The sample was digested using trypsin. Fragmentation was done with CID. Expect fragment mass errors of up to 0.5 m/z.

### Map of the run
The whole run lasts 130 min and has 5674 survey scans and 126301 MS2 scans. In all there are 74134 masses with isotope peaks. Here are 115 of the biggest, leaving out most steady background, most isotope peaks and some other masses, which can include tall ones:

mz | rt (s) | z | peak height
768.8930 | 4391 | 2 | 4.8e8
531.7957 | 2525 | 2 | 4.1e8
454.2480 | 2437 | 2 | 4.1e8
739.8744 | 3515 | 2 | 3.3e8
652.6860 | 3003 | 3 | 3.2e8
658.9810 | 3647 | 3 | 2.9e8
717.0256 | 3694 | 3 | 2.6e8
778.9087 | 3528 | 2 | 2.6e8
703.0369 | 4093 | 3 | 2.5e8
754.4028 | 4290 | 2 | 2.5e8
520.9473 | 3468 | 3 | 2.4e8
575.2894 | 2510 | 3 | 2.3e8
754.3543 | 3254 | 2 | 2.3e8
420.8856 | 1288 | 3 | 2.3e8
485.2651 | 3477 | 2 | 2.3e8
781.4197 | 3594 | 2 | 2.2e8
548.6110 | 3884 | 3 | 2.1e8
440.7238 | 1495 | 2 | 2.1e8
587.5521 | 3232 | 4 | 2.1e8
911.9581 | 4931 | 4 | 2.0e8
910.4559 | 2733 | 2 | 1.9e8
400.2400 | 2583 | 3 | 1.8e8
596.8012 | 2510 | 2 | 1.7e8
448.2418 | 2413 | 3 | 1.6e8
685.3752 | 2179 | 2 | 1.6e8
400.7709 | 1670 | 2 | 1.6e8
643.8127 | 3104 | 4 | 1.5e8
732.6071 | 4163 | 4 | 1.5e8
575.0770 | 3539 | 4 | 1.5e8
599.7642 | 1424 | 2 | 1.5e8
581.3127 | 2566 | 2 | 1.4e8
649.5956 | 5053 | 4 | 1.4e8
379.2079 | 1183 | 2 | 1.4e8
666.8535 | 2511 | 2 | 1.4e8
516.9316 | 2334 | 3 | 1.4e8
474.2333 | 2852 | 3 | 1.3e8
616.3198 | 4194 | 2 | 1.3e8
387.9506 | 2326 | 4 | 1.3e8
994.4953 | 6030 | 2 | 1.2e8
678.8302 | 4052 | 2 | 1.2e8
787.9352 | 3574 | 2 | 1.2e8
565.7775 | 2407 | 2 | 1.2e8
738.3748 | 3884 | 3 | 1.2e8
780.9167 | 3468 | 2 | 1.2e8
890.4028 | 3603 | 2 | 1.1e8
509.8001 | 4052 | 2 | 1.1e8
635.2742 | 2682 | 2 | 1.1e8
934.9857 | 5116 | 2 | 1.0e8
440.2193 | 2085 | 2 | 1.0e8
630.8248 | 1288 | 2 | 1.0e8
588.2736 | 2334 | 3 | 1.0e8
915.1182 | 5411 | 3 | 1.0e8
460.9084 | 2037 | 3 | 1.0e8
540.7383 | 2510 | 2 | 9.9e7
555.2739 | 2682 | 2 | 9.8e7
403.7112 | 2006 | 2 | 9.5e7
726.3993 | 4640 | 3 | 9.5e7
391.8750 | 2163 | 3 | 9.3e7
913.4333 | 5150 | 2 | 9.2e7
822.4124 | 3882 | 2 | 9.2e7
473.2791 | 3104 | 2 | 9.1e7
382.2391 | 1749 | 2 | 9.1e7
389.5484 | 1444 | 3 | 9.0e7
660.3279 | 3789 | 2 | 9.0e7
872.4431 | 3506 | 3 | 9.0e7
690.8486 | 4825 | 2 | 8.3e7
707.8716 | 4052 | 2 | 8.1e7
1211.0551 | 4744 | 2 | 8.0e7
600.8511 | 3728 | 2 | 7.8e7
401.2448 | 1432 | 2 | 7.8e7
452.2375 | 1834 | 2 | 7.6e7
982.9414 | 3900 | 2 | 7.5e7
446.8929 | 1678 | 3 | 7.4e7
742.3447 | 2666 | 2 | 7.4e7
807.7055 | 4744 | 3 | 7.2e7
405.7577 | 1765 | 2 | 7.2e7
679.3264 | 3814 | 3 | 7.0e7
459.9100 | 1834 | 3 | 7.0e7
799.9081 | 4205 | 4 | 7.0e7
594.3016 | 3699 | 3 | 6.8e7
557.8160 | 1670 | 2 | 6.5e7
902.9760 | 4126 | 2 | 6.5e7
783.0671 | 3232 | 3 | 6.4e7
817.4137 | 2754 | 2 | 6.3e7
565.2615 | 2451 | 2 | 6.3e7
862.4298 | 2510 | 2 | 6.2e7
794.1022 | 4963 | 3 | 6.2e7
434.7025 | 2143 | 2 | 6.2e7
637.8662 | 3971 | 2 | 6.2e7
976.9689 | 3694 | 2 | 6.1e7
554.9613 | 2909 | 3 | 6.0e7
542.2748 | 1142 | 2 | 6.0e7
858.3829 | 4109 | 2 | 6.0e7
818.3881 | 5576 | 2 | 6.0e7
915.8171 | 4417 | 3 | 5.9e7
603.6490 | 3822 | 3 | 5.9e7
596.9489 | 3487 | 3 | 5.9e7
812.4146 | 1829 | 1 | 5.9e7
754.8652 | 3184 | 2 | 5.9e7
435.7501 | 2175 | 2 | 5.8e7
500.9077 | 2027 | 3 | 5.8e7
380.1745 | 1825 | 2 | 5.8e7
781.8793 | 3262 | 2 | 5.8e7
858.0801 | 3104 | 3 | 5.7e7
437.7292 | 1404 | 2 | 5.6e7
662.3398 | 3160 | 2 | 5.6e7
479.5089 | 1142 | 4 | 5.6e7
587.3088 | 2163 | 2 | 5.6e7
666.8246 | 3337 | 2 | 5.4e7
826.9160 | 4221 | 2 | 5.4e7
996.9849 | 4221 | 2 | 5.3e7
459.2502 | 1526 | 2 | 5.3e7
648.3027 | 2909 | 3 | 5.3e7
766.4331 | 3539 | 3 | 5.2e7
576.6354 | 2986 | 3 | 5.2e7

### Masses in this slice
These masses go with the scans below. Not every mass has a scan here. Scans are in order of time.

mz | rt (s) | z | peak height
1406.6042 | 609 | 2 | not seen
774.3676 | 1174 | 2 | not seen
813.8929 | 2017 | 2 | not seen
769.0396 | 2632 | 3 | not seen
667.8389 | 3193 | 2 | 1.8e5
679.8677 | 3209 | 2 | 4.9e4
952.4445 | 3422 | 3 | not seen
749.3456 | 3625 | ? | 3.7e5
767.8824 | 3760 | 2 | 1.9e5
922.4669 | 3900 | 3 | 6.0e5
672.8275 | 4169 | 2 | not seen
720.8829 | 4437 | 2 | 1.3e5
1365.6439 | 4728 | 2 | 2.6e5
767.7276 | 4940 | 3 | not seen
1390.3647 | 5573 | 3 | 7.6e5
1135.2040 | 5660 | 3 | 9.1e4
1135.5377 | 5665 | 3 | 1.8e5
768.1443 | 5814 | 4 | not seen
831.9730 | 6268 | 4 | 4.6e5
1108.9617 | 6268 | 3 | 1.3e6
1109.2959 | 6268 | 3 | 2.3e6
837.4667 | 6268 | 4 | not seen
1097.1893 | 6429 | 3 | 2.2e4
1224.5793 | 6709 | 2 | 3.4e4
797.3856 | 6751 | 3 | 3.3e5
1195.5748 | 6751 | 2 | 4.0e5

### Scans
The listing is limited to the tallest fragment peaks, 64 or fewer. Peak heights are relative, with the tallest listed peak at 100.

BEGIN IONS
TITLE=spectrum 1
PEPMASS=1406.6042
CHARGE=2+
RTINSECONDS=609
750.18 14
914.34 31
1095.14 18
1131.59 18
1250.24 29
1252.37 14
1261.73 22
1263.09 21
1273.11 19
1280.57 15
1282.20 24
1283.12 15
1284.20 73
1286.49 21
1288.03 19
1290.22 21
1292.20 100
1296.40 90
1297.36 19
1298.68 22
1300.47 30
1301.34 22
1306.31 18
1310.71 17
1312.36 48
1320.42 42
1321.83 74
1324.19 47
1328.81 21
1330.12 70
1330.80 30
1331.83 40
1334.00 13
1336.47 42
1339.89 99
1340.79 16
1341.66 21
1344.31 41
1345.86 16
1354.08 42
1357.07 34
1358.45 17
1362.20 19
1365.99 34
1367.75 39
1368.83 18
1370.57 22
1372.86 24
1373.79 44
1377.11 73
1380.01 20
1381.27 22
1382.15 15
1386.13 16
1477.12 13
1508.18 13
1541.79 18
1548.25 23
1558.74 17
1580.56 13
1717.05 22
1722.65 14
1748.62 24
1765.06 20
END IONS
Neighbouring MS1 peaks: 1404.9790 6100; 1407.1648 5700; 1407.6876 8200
Fragment assignments: nothing assigned
Interpretation: none found

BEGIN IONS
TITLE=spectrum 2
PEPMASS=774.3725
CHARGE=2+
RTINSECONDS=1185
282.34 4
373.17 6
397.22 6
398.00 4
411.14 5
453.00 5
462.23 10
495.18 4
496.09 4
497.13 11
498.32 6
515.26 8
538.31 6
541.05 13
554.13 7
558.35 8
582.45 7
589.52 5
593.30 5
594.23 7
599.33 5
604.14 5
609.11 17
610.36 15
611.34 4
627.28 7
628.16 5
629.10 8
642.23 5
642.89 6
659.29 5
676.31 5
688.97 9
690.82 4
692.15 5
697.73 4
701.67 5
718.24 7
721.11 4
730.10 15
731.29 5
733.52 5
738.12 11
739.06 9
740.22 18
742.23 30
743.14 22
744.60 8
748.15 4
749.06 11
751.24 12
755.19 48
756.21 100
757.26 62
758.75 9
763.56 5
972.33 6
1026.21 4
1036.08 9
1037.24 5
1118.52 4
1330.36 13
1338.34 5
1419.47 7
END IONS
Fragment assignments: y6 = 738.12 | y9 +PSN = 1036.08 | y11++ +GN = 604.14 | y13 +VL = 1419.47 | b12 = 1330.36 | y6-NH3 = 721.11 | b5-NH3 = 495.18 | y5 or b6 = 609.11 | y9 isotope = 1037.24
Interpretation: KVLGNPSNEEM(+15.99)N(+0.98)AK (50%)

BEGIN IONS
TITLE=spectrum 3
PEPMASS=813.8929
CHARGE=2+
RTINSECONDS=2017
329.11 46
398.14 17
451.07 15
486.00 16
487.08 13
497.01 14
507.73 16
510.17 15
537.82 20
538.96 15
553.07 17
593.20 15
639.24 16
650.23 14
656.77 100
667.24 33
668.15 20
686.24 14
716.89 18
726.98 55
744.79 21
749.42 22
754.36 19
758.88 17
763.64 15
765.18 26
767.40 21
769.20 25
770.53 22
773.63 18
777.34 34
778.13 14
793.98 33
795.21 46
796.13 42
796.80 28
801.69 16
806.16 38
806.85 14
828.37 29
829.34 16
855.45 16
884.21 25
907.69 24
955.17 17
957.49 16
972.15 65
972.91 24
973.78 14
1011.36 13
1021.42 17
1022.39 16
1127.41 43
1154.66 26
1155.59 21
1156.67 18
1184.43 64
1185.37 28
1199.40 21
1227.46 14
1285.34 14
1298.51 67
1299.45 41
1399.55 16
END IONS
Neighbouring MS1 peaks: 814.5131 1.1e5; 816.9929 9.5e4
Fragment assignments: y3 +PGR = 329.11 | y8 = 769.20 | y9 +N(+0.98) = 884.21 | y10 +A = 955.17 | y12 +DE = 1199.40 | y14 +AE = 1399.55 | b12 = 1227.46 | b13 +A = 1298.51 | b10-NH3 = 1011.36 | b13 isotope = 1299.45
Interpretation: VQAEDEAN(+0.98)GLQAAPGR (85%); VQAEDEANGLQ(+0.98)AAPGR (10%)

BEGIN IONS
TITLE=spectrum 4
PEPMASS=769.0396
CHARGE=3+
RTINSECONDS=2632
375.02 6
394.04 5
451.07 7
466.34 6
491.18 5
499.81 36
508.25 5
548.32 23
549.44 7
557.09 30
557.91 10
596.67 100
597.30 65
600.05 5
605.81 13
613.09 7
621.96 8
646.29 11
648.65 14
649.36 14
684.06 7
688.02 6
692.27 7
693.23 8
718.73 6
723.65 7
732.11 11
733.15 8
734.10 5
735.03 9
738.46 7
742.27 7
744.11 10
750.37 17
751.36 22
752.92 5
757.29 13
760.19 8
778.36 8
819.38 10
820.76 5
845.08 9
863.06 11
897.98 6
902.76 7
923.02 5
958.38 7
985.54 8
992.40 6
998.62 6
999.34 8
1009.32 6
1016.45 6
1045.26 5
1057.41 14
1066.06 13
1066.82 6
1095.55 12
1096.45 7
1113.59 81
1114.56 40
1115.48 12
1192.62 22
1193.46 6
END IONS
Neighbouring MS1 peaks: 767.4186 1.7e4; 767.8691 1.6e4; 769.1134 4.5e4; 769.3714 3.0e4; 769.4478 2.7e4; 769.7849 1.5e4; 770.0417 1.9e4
Fragment assignments: y7 = 819.38 | y9 +SC = 1009.32 | y11++ +IA = 597.30 | b9 = 999.34 | b10++ +L = 557.09 | b12++ +IA = 648.65 | b14++ +SC = 744.11 | b19++ = 1016.45 | b20++ +V = 1066.06 | y9-NH3 = 992.40 | b4-H2O = 466.34 | b14-H2O++ = 735.03
Interpretation: MVRPNQDGTLIASCSNDQTVR (99%)

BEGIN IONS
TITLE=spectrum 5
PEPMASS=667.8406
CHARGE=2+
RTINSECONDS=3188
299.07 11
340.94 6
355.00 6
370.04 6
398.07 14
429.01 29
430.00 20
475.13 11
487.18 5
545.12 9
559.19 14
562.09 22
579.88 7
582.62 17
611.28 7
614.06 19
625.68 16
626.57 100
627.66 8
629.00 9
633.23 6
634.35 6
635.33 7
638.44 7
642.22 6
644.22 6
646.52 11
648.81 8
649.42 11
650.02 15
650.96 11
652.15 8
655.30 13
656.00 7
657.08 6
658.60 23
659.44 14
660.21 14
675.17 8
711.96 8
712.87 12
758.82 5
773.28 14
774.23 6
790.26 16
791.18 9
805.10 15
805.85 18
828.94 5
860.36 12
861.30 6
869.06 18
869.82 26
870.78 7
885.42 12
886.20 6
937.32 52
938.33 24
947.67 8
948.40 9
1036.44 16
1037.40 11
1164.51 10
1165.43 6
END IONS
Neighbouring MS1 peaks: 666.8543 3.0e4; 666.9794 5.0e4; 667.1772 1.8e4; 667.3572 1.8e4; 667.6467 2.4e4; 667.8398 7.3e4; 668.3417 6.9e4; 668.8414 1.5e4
Fragment assignments: y4 = 475.13 | y5 +S = 562.09 | y6 +I = 675.17 | y7 +D = 790.26 | y8 +F = 937.32 | y9 +V = 1036.44 | y11 +GA = 1164.51 | y11++ = 582.62 | b4 = 299.07 | b5 +V = 398.07 | b8 +FDI = 773.28 | b9 +S = 860.36 | b7-H2O = 642.22 | a5 = 370.04 | b6 or y5-NH3 = 545.12 | precursor-H2O++ = 658.60 | b8 isotope = 774.23 | y7 isotope = 791.18 | b9 isotope = 861.30 | y8 isotope = 938.33 | y9 isotope = 1037.40 | y11 isotope = 1165.43
Interpretation: AVGAVFDISNADR (99%)

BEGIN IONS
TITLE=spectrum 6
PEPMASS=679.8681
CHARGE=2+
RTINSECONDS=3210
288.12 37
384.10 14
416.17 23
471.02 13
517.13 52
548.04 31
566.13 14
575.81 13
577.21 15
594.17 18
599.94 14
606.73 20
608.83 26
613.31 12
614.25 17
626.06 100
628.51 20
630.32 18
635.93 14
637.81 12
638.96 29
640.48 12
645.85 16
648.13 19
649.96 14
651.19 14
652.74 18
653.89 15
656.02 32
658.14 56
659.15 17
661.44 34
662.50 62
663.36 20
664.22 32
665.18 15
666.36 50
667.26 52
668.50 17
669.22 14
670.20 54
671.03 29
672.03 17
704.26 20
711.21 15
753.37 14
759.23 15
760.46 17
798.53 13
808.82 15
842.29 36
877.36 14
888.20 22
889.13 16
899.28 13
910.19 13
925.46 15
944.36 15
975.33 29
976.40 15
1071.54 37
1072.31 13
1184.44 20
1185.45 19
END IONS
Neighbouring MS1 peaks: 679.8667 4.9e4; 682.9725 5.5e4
Fragment assignments: y2 +LR = 288.12 | y3 +Q = 416.17 | y4 +T = 517.13 | y5 +L = 630.32 | y6 +E = 759.23 | y7 +E = 888.20 | y8 +S = 975.33 | y10++ +QL = 608.83 | b4 = 384.10 | b5 +S = 471.02 | b8 +EEL = 842.29 | b10 +TQ = 1071.54 | b11 +L = 1184.44 | b7-H2O = 711.21 | y7 isotope = 889.13 | y8 isotope = 976.40 | b11 isotope = 1185.45
Interpretation: AAQLSEELTQLR (99%)

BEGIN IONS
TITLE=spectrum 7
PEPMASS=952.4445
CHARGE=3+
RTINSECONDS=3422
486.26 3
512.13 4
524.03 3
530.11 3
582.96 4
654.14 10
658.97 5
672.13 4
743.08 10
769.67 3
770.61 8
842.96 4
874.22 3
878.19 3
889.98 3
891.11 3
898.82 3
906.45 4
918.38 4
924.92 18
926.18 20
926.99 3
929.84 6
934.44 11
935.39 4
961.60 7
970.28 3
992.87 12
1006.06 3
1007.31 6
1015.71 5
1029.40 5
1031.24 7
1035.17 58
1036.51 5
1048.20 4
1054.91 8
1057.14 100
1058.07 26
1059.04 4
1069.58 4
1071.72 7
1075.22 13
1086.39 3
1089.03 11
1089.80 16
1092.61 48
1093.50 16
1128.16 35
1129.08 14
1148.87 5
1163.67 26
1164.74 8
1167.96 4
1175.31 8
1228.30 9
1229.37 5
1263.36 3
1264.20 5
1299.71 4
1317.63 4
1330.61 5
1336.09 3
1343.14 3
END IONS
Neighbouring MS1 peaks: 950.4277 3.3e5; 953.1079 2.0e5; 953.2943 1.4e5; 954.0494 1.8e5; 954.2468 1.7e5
Fragment assignments: y19++ = 1057.14 | y20++ +A = 1092.61 | y21++ +A = 1128.16 | y22++ +A = 1163.67 | y23++ +E = 1228.30 | b5 = 530.11 | b8 +AAA = 743.08 | y9-NH3 = 1069.58 | b7-H2O = 654.14 | b21-H2O++ = 1054.91
Interpretation: EEAAEAAAPASQNGDDLEN(+0.98)LEDPEKLK (50%); EEAAEAAAPASQN(+0.98)GDDLENLEDPEKLK (30%); EEAAEAAAPASQ(+0.98)NGDDLENLEDPEKLK (5%)

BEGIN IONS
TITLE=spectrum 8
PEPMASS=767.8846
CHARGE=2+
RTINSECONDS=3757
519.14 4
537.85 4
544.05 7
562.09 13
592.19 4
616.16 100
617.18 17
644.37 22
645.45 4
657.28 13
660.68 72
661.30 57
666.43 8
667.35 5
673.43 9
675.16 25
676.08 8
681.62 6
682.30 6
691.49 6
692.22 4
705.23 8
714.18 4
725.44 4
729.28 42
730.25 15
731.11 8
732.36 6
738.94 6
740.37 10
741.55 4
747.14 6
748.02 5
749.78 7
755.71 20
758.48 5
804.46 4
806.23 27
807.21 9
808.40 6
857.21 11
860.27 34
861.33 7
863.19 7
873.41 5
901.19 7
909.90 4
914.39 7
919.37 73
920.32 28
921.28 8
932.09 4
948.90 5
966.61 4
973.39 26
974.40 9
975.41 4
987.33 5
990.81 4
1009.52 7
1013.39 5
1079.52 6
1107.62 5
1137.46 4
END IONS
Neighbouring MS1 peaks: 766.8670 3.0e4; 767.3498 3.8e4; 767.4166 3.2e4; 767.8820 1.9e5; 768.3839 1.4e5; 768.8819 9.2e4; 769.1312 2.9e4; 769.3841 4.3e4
Fragment assignments: y5 = 519.14 | y6 +P = 616.16 | y7 +L = 729.28 | y8 +M = 860.27 | y9 +L = 973.39 | y12++ +PSY = 660.68 | b5 = 562.09 | b6 +L = 675.16 | b7 +M = 806.23 | b8 +L = 919.37 | b5-H2O = 544.05 | b6-H2O = 657.28 | y6 isotope = 617.18 | b6 isotope = 676.08 | y7 isotope = 730.25 | b7 isotope = 807.21 | y8 isotope = 861.33 | b8 isotope = 920.32 | y9 isotope = 974.40
Interpretation: VDPSYLMLPGESAR (90%)

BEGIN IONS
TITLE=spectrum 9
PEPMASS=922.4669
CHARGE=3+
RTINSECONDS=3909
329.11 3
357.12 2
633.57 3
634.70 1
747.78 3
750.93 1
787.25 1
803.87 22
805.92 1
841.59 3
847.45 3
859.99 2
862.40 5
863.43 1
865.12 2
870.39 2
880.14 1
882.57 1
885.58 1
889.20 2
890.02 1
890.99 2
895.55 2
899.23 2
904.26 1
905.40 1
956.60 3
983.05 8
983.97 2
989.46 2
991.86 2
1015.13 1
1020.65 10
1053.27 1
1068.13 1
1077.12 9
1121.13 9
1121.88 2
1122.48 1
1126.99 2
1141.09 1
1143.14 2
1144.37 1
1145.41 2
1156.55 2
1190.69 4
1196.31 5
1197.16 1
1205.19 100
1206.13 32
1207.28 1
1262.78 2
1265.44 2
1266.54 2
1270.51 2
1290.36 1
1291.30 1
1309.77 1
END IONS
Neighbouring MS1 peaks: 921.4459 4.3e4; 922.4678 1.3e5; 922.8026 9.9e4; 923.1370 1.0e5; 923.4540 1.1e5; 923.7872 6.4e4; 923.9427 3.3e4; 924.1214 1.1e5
Fragment assignments: y11++ = 633.57 | y20++ = 1156.55 | y21++ +P = 1205.19 | y21+++ = 803.87 | y22+++ +L = 841.59 | b4 = 357.12 | y10-H2O = 1190.69 | y16-H2O++ = 956.60 | y21-H2O++ = 1196.31
Interpretation: VSGLPAPDVSWYLN(+0.98)GRPVQSDELHK (60%); VSGLPAPDVSWYLNGRPVQ(+0.98)SDELHK (20%)

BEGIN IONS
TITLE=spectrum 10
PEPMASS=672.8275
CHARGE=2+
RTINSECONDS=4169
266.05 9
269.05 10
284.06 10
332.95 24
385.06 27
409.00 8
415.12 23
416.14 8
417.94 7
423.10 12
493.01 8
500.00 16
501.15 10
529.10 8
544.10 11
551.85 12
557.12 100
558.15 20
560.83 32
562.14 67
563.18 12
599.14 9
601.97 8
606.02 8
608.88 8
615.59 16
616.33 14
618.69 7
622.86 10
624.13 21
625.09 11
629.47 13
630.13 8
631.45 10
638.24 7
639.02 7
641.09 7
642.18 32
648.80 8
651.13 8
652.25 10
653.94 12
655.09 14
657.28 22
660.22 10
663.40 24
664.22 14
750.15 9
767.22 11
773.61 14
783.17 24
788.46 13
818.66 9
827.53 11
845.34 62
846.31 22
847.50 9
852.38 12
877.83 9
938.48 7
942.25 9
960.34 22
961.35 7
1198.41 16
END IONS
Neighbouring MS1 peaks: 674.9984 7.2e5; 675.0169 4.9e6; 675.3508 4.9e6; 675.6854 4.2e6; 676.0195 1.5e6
Fragment assignments: y2 +HK = 284.06 | y3 +M = 415.12 | y4 +F = 562.14 | y6 +IL = 788.46 | y7 +G = 845.34 | y7++ = 423.10 | y8 +D = 960.34 | y9++ +C(+57.02) = 560.83 | b3 +(-17.03)-QIC(+57.02) = 385.06 | b4 +D = 500.00 | b5 +G = 557.12 | b7 +IL = 783.17 | b10 +FMH = 1198.41 | y2-H2O = 266.05 | y4-H2O = 544.10 | b6-H2O = 652.25 | a5 = 529.10 | a6 = 642.18 | y3 isotope = 416.14 | b5 isotope = 558.15 | y4 isotope = 563.18 | y7 isotope = 846.31 | y8 isotope = 961.35
Interpretation: (-17.03)-QIC(+57.02)DGILFMHK (99%)

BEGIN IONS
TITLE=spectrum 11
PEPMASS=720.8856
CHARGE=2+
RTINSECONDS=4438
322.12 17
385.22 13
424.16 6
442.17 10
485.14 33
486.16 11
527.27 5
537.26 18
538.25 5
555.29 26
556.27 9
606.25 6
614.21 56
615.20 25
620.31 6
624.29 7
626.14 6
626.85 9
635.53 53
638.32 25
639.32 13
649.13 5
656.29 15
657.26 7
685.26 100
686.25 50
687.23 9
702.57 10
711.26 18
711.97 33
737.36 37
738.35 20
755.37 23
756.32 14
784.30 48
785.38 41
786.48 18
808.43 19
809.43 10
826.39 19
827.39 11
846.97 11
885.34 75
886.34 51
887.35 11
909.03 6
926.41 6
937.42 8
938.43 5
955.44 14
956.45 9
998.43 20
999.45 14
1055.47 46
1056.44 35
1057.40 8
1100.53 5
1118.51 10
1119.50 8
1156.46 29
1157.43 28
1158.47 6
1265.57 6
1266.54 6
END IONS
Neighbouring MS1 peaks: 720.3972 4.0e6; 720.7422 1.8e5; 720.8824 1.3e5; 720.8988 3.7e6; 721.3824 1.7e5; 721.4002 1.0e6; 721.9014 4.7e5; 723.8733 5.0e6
Fragment assignments: y2 +FR = 322.12 | y3 +Y = 485.14 | y4 +E = 614.21 | y5 +A = 685.26 | y6 +V = 784.30 | y7 +T = 885.34 | y8 +L = 998.43 | y9 +G = 1055.47 | y10 +T = 1156.46 | y11++ +L = 635.53 | b4 = 385.22 | b5 +G = 442.17 | b6 +L = 555.29 | b7 +T = 656.29 | b8 +V = 755.37 | b9 +A = 826.39 | b10 +E = 955.44 | b11 +Y = 1118.51 | b12 +F = 1265.57 | b5-H2O = 424.16 | b6-H2O = 537.26 | b7-H2O = 638.32 | b8-H2O = 737.36 | b9-H2O = 808.43 | b10-H2O = 937.42 | b11-H2O = 1100.53 | a6 = 527.27 | precursor-H2O++ = 711.26 | y3 isotope = 486.16 | b6 isotope = 556.27 | y4 isotope = 615.20 | b7-H2O isotope = 639.32 | b7 isotope = 657.26 | y5 isotope = 686.25 | b8-H2O isotope = 738.35 | b8 isotope = 756.32 | b9-H2O isotope = 809.43 | b9 isotope = 827.39 | y7 isotope = 886.34 | b10 isotope = 956.45 | y8 isotope = 999.45 | y9 isotope = 1056.44 | b11 isotope = 1119.50 | b12 isotope = 1266.54
Interpretation: VALTGLTVAEYFR via the M+1 peak (85%)

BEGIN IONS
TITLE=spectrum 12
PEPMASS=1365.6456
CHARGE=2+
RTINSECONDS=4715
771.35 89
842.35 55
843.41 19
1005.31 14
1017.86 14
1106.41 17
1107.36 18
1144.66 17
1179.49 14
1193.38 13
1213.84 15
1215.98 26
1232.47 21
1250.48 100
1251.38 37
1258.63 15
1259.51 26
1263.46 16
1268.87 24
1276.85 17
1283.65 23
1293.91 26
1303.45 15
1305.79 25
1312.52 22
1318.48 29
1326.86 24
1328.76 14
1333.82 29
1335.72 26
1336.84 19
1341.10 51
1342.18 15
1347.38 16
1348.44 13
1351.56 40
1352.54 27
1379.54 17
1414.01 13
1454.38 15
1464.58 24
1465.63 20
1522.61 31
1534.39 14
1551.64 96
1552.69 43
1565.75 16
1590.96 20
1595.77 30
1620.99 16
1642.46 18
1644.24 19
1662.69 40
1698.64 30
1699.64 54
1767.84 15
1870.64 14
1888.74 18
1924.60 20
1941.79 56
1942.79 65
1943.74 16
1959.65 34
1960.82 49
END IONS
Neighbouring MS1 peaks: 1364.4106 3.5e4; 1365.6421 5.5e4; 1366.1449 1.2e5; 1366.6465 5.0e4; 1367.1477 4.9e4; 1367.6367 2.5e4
Fragment assignments: y7 = 771.35 | y8 +A = 842.35 | y9 +Y = 1005.31 | y10 +T = 1106.41 | y11 +S = 1193.38 | y12 +G = 1250.48 | y13 +T = 1351.56 | y14 +I = 1464.58 | y15 +S = 1551.64 | y16 +F = 1698.64 | y18 +NE = 1941.79 | y24++ = 1258.63 | b11 = 1179.49 | b13 +SI = 1379.54 | b18 = 1888.74 | b19 +A = 1959.65 | y12-H2O = 1232.47 | b18-H2O = 1870.64 | y8 isotope = 843.41 | y12 isotope = 1251.38 | y13 isotope = 1352.54 | y14 isotope = 1465.63 | y15 isotope = 1552.69 | y18 isotope = 1942.79 | b19 isotope = 1960.82
Interpretation: VDGDVCSLNEFSITGSTYAPEGEVLK (90%)

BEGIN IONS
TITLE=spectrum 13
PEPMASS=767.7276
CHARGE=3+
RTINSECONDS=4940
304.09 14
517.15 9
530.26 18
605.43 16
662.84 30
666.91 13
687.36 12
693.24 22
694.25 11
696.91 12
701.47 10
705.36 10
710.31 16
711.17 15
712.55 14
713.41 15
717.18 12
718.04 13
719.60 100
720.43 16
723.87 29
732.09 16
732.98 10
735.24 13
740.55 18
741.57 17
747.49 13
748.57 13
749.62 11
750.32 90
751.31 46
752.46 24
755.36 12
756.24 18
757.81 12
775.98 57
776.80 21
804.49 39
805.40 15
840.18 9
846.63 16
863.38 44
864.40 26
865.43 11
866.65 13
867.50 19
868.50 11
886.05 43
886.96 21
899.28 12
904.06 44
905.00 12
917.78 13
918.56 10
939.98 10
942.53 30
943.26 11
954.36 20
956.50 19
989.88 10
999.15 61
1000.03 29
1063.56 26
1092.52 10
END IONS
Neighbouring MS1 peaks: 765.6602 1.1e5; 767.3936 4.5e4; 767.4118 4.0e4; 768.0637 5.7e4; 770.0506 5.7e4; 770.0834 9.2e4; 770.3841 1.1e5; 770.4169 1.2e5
Fragment assignments: y2 +ER = 304.09 | y4 +IL = 530.26 | y5 +Y = 693.24 | y6 +G = 750.32 | y7 +L = 863.38 | b12++ = 605.43 | b13++ +D = 662.84 | b14++ +I = 719.60 | b15++ +L = 775.98 | b16++ +G = 804.49 | b17++ +Y = 886.05 | b18++ +I = 942.53 | b19++ +L = 999.15 | b20++ +E = 1063.56 | b6-H2O or y19+++ = 705.36 | y5 isotope = 694.25 | y6 isotope = 751.31 | y7 isotope = 864.40
Interpretation: VSWRPPADDGGADILGYILER via the M+1 peak (85%)

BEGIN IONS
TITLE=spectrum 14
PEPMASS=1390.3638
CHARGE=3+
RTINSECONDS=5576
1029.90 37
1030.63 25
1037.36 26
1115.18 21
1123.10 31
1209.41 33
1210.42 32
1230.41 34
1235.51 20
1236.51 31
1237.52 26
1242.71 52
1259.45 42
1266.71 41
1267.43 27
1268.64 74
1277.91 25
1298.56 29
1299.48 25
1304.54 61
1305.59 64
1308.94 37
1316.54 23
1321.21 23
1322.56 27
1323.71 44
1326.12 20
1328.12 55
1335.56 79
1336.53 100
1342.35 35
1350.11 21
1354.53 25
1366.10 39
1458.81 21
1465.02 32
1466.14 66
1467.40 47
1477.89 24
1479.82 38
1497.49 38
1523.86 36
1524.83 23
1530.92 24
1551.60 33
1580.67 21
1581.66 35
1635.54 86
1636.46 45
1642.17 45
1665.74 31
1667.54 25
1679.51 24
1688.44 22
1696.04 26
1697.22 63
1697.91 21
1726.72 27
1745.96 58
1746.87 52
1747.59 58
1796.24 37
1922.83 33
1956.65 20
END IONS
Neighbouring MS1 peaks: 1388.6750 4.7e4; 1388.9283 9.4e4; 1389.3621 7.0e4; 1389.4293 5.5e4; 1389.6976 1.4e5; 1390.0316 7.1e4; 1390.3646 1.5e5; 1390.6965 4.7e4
Fragment assignments: y9 = 1037.36 | y11 +TA = 1209.41 | y25++ = 1336.53 | y27++ +NF = 1467.40 | y29++ +LD = 1581.66 | y31++ +TM = 1697.22 | y33++ +VV = 1796.24 | b12 = 1235.51 | b19++ = 1029.90 | b24++ = 1316.54 | b29++ = 1530.92 | y21-H2O++ = 1115.18 | y31-H2O++ = 1688.44 | b36+++ or b23++ = 1259.45
Interpretation: AALPSHVVTMLDNFPTNLHPM(+15.99)SQLSAAVTALNSESNFAR via the M+1 peak (70%); AALPSHVVTMLDNFPTNLHP(+15.99)MSQLSAAVTALNSESNFAR via the M+1 peak (15%)

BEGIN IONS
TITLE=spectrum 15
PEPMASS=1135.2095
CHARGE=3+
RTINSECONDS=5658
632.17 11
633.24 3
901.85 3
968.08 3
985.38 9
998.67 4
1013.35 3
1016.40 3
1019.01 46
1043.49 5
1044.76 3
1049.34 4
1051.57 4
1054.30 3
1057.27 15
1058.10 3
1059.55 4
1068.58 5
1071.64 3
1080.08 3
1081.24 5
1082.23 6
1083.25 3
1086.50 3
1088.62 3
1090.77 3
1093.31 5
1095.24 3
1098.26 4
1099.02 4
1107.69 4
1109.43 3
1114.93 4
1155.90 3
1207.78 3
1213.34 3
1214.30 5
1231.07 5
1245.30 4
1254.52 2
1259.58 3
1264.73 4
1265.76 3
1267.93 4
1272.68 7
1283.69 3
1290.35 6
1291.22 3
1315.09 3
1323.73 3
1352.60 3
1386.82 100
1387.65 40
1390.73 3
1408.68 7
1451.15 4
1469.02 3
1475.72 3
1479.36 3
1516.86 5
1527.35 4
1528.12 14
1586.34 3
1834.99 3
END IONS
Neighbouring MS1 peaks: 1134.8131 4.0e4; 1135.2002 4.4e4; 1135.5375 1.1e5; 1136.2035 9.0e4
Fragment assignments: y12 = 1408.68 | y16++ = 985.38 | y17++ +E = 1049.34 | y21++ = 1272.68 | y23++ +PM = 1386.82 | y25++ +GQ = 1479.36 | y26++ +P = 1528.12 | y26+++ = 1019.01 | y27+++ +D = 1057.27 | b6 = 632.17 | b6 isotope = 633.24
Interpretation: FSDPGQPMSFVLEFHFEPNDYFTNPVLTK (90%)

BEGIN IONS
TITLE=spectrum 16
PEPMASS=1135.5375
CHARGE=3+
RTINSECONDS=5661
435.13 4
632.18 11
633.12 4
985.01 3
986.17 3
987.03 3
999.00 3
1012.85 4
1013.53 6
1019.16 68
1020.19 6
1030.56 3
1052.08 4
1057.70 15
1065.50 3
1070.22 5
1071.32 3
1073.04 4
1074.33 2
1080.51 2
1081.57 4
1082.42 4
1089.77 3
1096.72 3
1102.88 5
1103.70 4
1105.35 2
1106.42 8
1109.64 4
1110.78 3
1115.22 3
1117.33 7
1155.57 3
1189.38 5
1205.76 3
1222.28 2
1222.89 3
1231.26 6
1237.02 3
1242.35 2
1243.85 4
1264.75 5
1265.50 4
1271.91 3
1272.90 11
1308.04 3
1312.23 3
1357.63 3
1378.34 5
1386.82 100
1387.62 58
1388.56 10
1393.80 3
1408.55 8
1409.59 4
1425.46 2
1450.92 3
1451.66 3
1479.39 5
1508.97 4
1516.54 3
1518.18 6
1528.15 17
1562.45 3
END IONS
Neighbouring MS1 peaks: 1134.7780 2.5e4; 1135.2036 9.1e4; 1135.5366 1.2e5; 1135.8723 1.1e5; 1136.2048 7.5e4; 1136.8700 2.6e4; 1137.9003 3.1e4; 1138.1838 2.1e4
Fragment assignments: y9 = 1082.42 | y12 +PND = 1408.55 | y16++ = 985.01 | y19++ +VLE = 1155.57 | y21++ +SF = 1272.90 | y23++ +PM = 1386.82 | y26++ +PGQ = 1528.15 | y26+++ = 1019.16 | b6 = 632.18 | b6 isotope = 633.12 | y12 isotope = 1409.59
Interpretation: FSDPGQPMSFVLEFHFEPNDYFTNPVLTK via the M+1 peak (65%); FSDPGQ(+0.98)PMSFVLEFHFEPNDYFTNPVLTK (15%)

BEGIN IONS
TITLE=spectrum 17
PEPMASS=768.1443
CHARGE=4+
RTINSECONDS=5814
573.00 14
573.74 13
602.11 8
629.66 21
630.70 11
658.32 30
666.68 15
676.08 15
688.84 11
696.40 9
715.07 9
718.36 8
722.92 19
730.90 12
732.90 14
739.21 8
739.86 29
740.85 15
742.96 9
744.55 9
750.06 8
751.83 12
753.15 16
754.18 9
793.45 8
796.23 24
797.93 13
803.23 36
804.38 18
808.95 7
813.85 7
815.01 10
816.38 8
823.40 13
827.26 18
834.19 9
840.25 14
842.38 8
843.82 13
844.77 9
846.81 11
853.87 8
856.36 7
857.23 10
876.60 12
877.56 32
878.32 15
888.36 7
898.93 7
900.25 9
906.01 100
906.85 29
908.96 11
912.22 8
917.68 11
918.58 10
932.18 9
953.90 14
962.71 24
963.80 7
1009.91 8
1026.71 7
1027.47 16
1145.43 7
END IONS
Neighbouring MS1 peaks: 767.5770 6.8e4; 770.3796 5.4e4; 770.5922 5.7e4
Fragment assignments: y14++ = 877.56 | y15++ +G = 906.01 | y16++ +L = 962.71 | b11 = 1145.43 | b13++ +LG = 658.32 | y13++ or b15++ = 796.23
Interpretation: N(+0.98)GSTLKETAIELGYLTAEQFDEWVKPK via the M+1 peak (45%)

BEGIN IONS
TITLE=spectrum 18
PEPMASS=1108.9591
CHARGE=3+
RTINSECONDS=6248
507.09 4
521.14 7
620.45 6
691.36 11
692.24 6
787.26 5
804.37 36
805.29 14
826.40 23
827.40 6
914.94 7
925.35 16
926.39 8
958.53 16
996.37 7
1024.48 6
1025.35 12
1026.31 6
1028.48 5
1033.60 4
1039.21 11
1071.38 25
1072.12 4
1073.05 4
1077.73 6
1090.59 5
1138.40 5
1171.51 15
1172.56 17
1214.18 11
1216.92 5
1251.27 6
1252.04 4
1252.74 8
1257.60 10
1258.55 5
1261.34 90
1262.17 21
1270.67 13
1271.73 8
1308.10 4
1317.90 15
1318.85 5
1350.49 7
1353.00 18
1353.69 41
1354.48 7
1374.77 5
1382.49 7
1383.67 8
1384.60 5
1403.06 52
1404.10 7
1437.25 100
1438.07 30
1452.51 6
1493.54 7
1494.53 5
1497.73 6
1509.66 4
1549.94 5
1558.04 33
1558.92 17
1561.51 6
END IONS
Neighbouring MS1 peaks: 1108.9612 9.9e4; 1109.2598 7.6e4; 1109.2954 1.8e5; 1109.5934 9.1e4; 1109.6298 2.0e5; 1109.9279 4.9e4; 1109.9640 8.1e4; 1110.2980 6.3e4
Fragment assignments: y7 = 826.40 | y8 +V = 925.35 | y9 +V = 1024.48 | y10 +F = 1171.51 | y11 +V = 1270.67 | y12 +L = 1383.67 | y24++ = 1261.34 | y25++ +I = 1317.90 | y26++ +A = 1353.69 | y27++ +V = 1403.06 | y30++ +PNV = 1558.04 | y30+++ = 1039.21 | y31+++ +P = 1071.38 | b5 = 521.14 | b7 +VA = 691.36 | b8 +I = 804.37 | b19++ = 914.94 | b22++ +ILV = 1077.73 | b30++ = 1561.51 | b7 isotope = 692.24 | b8 isotope = 805.29 | y7 isotope = 827.40 | y8 isotope = 926.39 | y11 isotope = 1271.73 | y12 isotope = 1384.60
Interpretation: LPPNVVAIPDVVQAATGADILVFVVPHQFIGK (90%)

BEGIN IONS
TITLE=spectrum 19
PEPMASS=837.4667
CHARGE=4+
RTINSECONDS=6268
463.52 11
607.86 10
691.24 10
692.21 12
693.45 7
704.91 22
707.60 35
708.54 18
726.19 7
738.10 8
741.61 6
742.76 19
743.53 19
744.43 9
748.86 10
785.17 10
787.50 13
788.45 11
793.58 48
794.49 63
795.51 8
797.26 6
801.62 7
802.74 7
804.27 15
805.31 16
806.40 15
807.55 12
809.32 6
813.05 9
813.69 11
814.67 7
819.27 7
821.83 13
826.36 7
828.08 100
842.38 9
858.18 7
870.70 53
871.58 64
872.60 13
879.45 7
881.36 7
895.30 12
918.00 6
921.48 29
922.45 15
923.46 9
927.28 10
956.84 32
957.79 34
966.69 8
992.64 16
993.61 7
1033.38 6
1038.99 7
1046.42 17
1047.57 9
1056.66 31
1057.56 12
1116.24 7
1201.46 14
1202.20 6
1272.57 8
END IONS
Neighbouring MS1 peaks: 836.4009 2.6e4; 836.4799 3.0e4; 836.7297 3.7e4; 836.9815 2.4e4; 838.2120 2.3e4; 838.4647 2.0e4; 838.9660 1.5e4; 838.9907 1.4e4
Fragment assignments: nothing assigned
Interpretation: not identified

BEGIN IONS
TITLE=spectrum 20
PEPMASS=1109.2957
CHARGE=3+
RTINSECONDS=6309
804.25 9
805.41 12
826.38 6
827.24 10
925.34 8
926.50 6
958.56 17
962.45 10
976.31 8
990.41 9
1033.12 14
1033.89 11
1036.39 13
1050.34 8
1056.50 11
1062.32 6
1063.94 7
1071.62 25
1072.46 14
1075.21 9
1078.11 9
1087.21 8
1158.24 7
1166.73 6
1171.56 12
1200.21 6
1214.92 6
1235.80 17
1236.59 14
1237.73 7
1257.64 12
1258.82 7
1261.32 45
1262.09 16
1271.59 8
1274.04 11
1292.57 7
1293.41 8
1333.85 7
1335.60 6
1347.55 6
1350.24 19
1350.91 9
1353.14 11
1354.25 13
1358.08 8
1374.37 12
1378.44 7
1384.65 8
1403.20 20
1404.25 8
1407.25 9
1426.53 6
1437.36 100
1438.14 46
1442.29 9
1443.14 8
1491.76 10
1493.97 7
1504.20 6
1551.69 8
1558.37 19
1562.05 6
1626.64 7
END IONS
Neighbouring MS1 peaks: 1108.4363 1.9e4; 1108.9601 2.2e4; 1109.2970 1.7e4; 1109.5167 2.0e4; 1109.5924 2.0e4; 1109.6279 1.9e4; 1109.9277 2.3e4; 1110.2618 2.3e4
Fragment assignments: y7 = 826.38 | y8 +V = 925.34 | y10 +FV = 1171.56 | y20++ = 1056.50 | y24++ = 1261.32 | y26++ +AI = 1353.14 | y27++ +V = 1403.20 | y30++ +PNV = 1558.37 | y31+++ +P = 1071.62
Interpretation: LPPNVVAIPDVVQAATGADILVFVVPHQFIGK via the M+1 peak (35%); LPPN(+0.98)VVAIPDVVQAATGADILVFVVPHQFIGK (15%); LPPNVVAIPDVVQ(+0.98)AATGADILVFVVPHQFIGK (10%)

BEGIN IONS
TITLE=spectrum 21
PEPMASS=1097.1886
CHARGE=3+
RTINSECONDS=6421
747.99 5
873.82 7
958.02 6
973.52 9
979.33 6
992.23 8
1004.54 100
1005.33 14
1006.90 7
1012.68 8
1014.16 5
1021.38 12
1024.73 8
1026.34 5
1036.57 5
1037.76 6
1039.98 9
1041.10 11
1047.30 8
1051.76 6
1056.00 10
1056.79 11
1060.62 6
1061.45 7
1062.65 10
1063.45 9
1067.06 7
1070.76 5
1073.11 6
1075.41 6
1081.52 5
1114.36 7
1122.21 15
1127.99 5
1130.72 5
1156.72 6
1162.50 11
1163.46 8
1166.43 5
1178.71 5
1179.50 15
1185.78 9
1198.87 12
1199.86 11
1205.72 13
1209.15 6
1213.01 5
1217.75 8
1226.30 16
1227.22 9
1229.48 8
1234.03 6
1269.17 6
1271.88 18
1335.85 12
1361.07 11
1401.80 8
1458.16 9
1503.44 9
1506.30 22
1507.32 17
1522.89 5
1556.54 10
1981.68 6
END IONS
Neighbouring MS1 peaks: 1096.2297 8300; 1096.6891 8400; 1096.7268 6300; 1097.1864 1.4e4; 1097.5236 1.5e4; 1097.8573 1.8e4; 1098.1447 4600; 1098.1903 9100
Fragment assignments: y9 = 1062.65 | y12 +LPE = 1401.80 | y15++ +LEC = 873.82 | y19++ = 1122.21 | y20++ +L = 1178.71 | y21++ +W = 1271.88 | y22++ +Q = 1335.85 | y24++ +IM = 1458.16 | y25++ +P = 1506.30 | y25+++ = 1004.54 | y17-H2O++ = 958.02 | y9 isotope = 1063.45
Interpretation: FMPIMQWLYFDALECLPEDKEALTEEK (90%)

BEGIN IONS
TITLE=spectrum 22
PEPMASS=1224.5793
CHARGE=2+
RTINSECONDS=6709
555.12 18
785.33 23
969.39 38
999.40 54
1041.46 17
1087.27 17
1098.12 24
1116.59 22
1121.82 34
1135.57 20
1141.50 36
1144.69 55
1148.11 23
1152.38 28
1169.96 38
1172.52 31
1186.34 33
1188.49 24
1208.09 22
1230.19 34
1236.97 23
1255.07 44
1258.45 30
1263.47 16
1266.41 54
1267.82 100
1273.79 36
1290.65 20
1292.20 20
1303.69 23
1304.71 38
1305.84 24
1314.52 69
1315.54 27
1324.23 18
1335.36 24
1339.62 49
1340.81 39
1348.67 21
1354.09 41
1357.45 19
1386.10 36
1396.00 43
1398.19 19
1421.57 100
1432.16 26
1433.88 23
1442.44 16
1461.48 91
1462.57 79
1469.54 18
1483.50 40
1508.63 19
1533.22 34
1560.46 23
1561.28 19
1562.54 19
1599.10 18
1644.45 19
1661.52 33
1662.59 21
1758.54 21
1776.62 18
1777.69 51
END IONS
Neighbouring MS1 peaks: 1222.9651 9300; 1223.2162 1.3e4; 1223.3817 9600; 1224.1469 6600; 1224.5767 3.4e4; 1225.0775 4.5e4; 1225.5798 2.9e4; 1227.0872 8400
Fragment assignments: y8 = 999.40 | y11 +SEV = 1314.52 | y12 +F = 1461.48 | y13 +V = 1560.46 | y14 +T = 1661.52 | y15 +D = 1776.62 | b6-H2O = 555.12 | b10-H2O = 969.39 | y11 isotope = 1315.54 | y12 isotope = 1462.57 | y13 isotope = 1561.28 | y14 isotope = 1662.59
Interpretation: VN(+0.98)AEGTVDTVFSEVC(+57.02)TYLDSLK (70%)

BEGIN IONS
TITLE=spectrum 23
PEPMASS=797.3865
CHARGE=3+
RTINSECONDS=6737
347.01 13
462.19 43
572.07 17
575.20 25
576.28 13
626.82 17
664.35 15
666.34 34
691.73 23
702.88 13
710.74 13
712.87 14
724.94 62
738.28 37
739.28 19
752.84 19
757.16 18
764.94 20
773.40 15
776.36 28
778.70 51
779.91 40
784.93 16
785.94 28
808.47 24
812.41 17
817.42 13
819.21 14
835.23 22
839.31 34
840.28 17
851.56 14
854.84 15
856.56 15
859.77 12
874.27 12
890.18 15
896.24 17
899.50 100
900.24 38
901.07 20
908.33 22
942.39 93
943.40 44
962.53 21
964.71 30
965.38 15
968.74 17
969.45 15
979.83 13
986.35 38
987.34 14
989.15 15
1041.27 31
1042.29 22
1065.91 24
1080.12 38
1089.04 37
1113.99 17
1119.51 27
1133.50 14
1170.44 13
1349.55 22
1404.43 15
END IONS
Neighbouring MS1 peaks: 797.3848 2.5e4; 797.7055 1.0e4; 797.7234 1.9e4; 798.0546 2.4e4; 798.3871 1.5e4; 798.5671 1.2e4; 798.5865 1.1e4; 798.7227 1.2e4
Fragment assignments: y3 +SLK = 347.01 | y4 +D = 462.19 | y5 +L = 575.20 | y6 +Y = 738.28 | y7 +T = 839.31 | y8 +C = 942.39 | y9 +V = 1041.27 | y10 +E = 1170.44 | y12 +FS = 1404.43 | y12++ = 702.88 | y13++ +V = 752.84 | y18++ = 989.15 | y20++ +AE = 1089.04 | b6 = 572.07 | b10 = 986.35 | b11 +F = 1133.50 | b13 +SE = 1349.55 | b14++ +V = 724.94 | b15++ +C = 776.36 | b17++ +TY = 908.33 | b18++ +L = 965.38 | b20++ +DS = 1065.91 | b13-H2O++ = 666.34 | b17-H2O++ = 899.50 | y6 isotope = 739.28 | y7 isotope = 840.28 | y8 isotope = 943.40 | b10 isotope = 987.34 | y9 isotope = 1042.29
Interpretation: VNAEGTVDTVFSEVCTYLDSLK (99%)

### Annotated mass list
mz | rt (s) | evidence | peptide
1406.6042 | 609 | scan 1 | unlabelled
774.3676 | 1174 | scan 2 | KVLGNPSNEEM(+15.99)N(+0.98)AK (only a guess)
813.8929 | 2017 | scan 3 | VQAEDEAN(+0.98)GLQAAPGR (site uncertain)
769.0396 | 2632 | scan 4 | MVRPNQDGTLIASCSNDQTVR
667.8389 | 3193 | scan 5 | AVGAVFDISNADR
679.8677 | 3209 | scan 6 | AAQLSEELTQLR
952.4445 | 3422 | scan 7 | EEAAEAAAPASQNGDDLEN(+0.98)LEDPEKLK (site uncertain)
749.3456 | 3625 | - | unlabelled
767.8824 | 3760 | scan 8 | VDPSYLMLPGESAR
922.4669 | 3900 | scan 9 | VSGLPAPDVSWYLN(+0.98)GRPVQSDELHK (site uncertain)
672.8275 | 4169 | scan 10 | (-17.03)-QIC(+57.02)DGILFMHK
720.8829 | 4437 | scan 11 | VALTGLTVAEYFR via the M+1 peak
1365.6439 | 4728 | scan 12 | VDGDVCSLNEFSITGSTYAPEGEVLK
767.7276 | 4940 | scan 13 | VSWRPPADDGGADILGYILER via the M+1 peak
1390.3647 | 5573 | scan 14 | AALPSHVVTMLDNFPTNLHPM(+15.99)SQLSAAVTALNSESNFAR via the M+1 peak (site uncertain)
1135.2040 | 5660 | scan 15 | FSDPGQPMSFVLEFHFEPNDYFTNPVLTK
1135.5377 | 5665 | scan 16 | FSDPGQPMSFVLEFHFEPNDYFTNPVLTK via the M+1 peak (uncertain)
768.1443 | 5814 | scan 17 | N(+0.98)GSTLKETAIELGYLTAEQFDEWVKPK via the M+1 peak (only a guess)
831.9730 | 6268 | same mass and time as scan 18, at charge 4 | LPPNVVAIPDVVQAATGADILVFVVPHQFIGK
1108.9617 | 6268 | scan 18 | LPPNVVAIPDVVQAATGADILVFVVPHQFIGK
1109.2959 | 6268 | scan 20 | LPPNVVAIPDVVQAATGADILVFVVPHQFIGK via the M+1 peak (only a guess)
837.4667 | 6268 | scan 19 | unlabelled
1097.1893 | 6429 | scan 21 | FMPIMQWLYFDALECLPEDKEALTEEK
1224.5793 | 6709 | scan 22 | VN(+0.98)AEGTVDTVFSEVC(+57.02)TYLDSLK (uncertain)
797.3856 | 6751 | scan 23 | VNAEGTVDTVFSEVCTYLDSLK
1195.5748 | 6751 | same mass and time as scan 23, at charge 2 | VNAEGTVDTVFSEVCTYLDSLK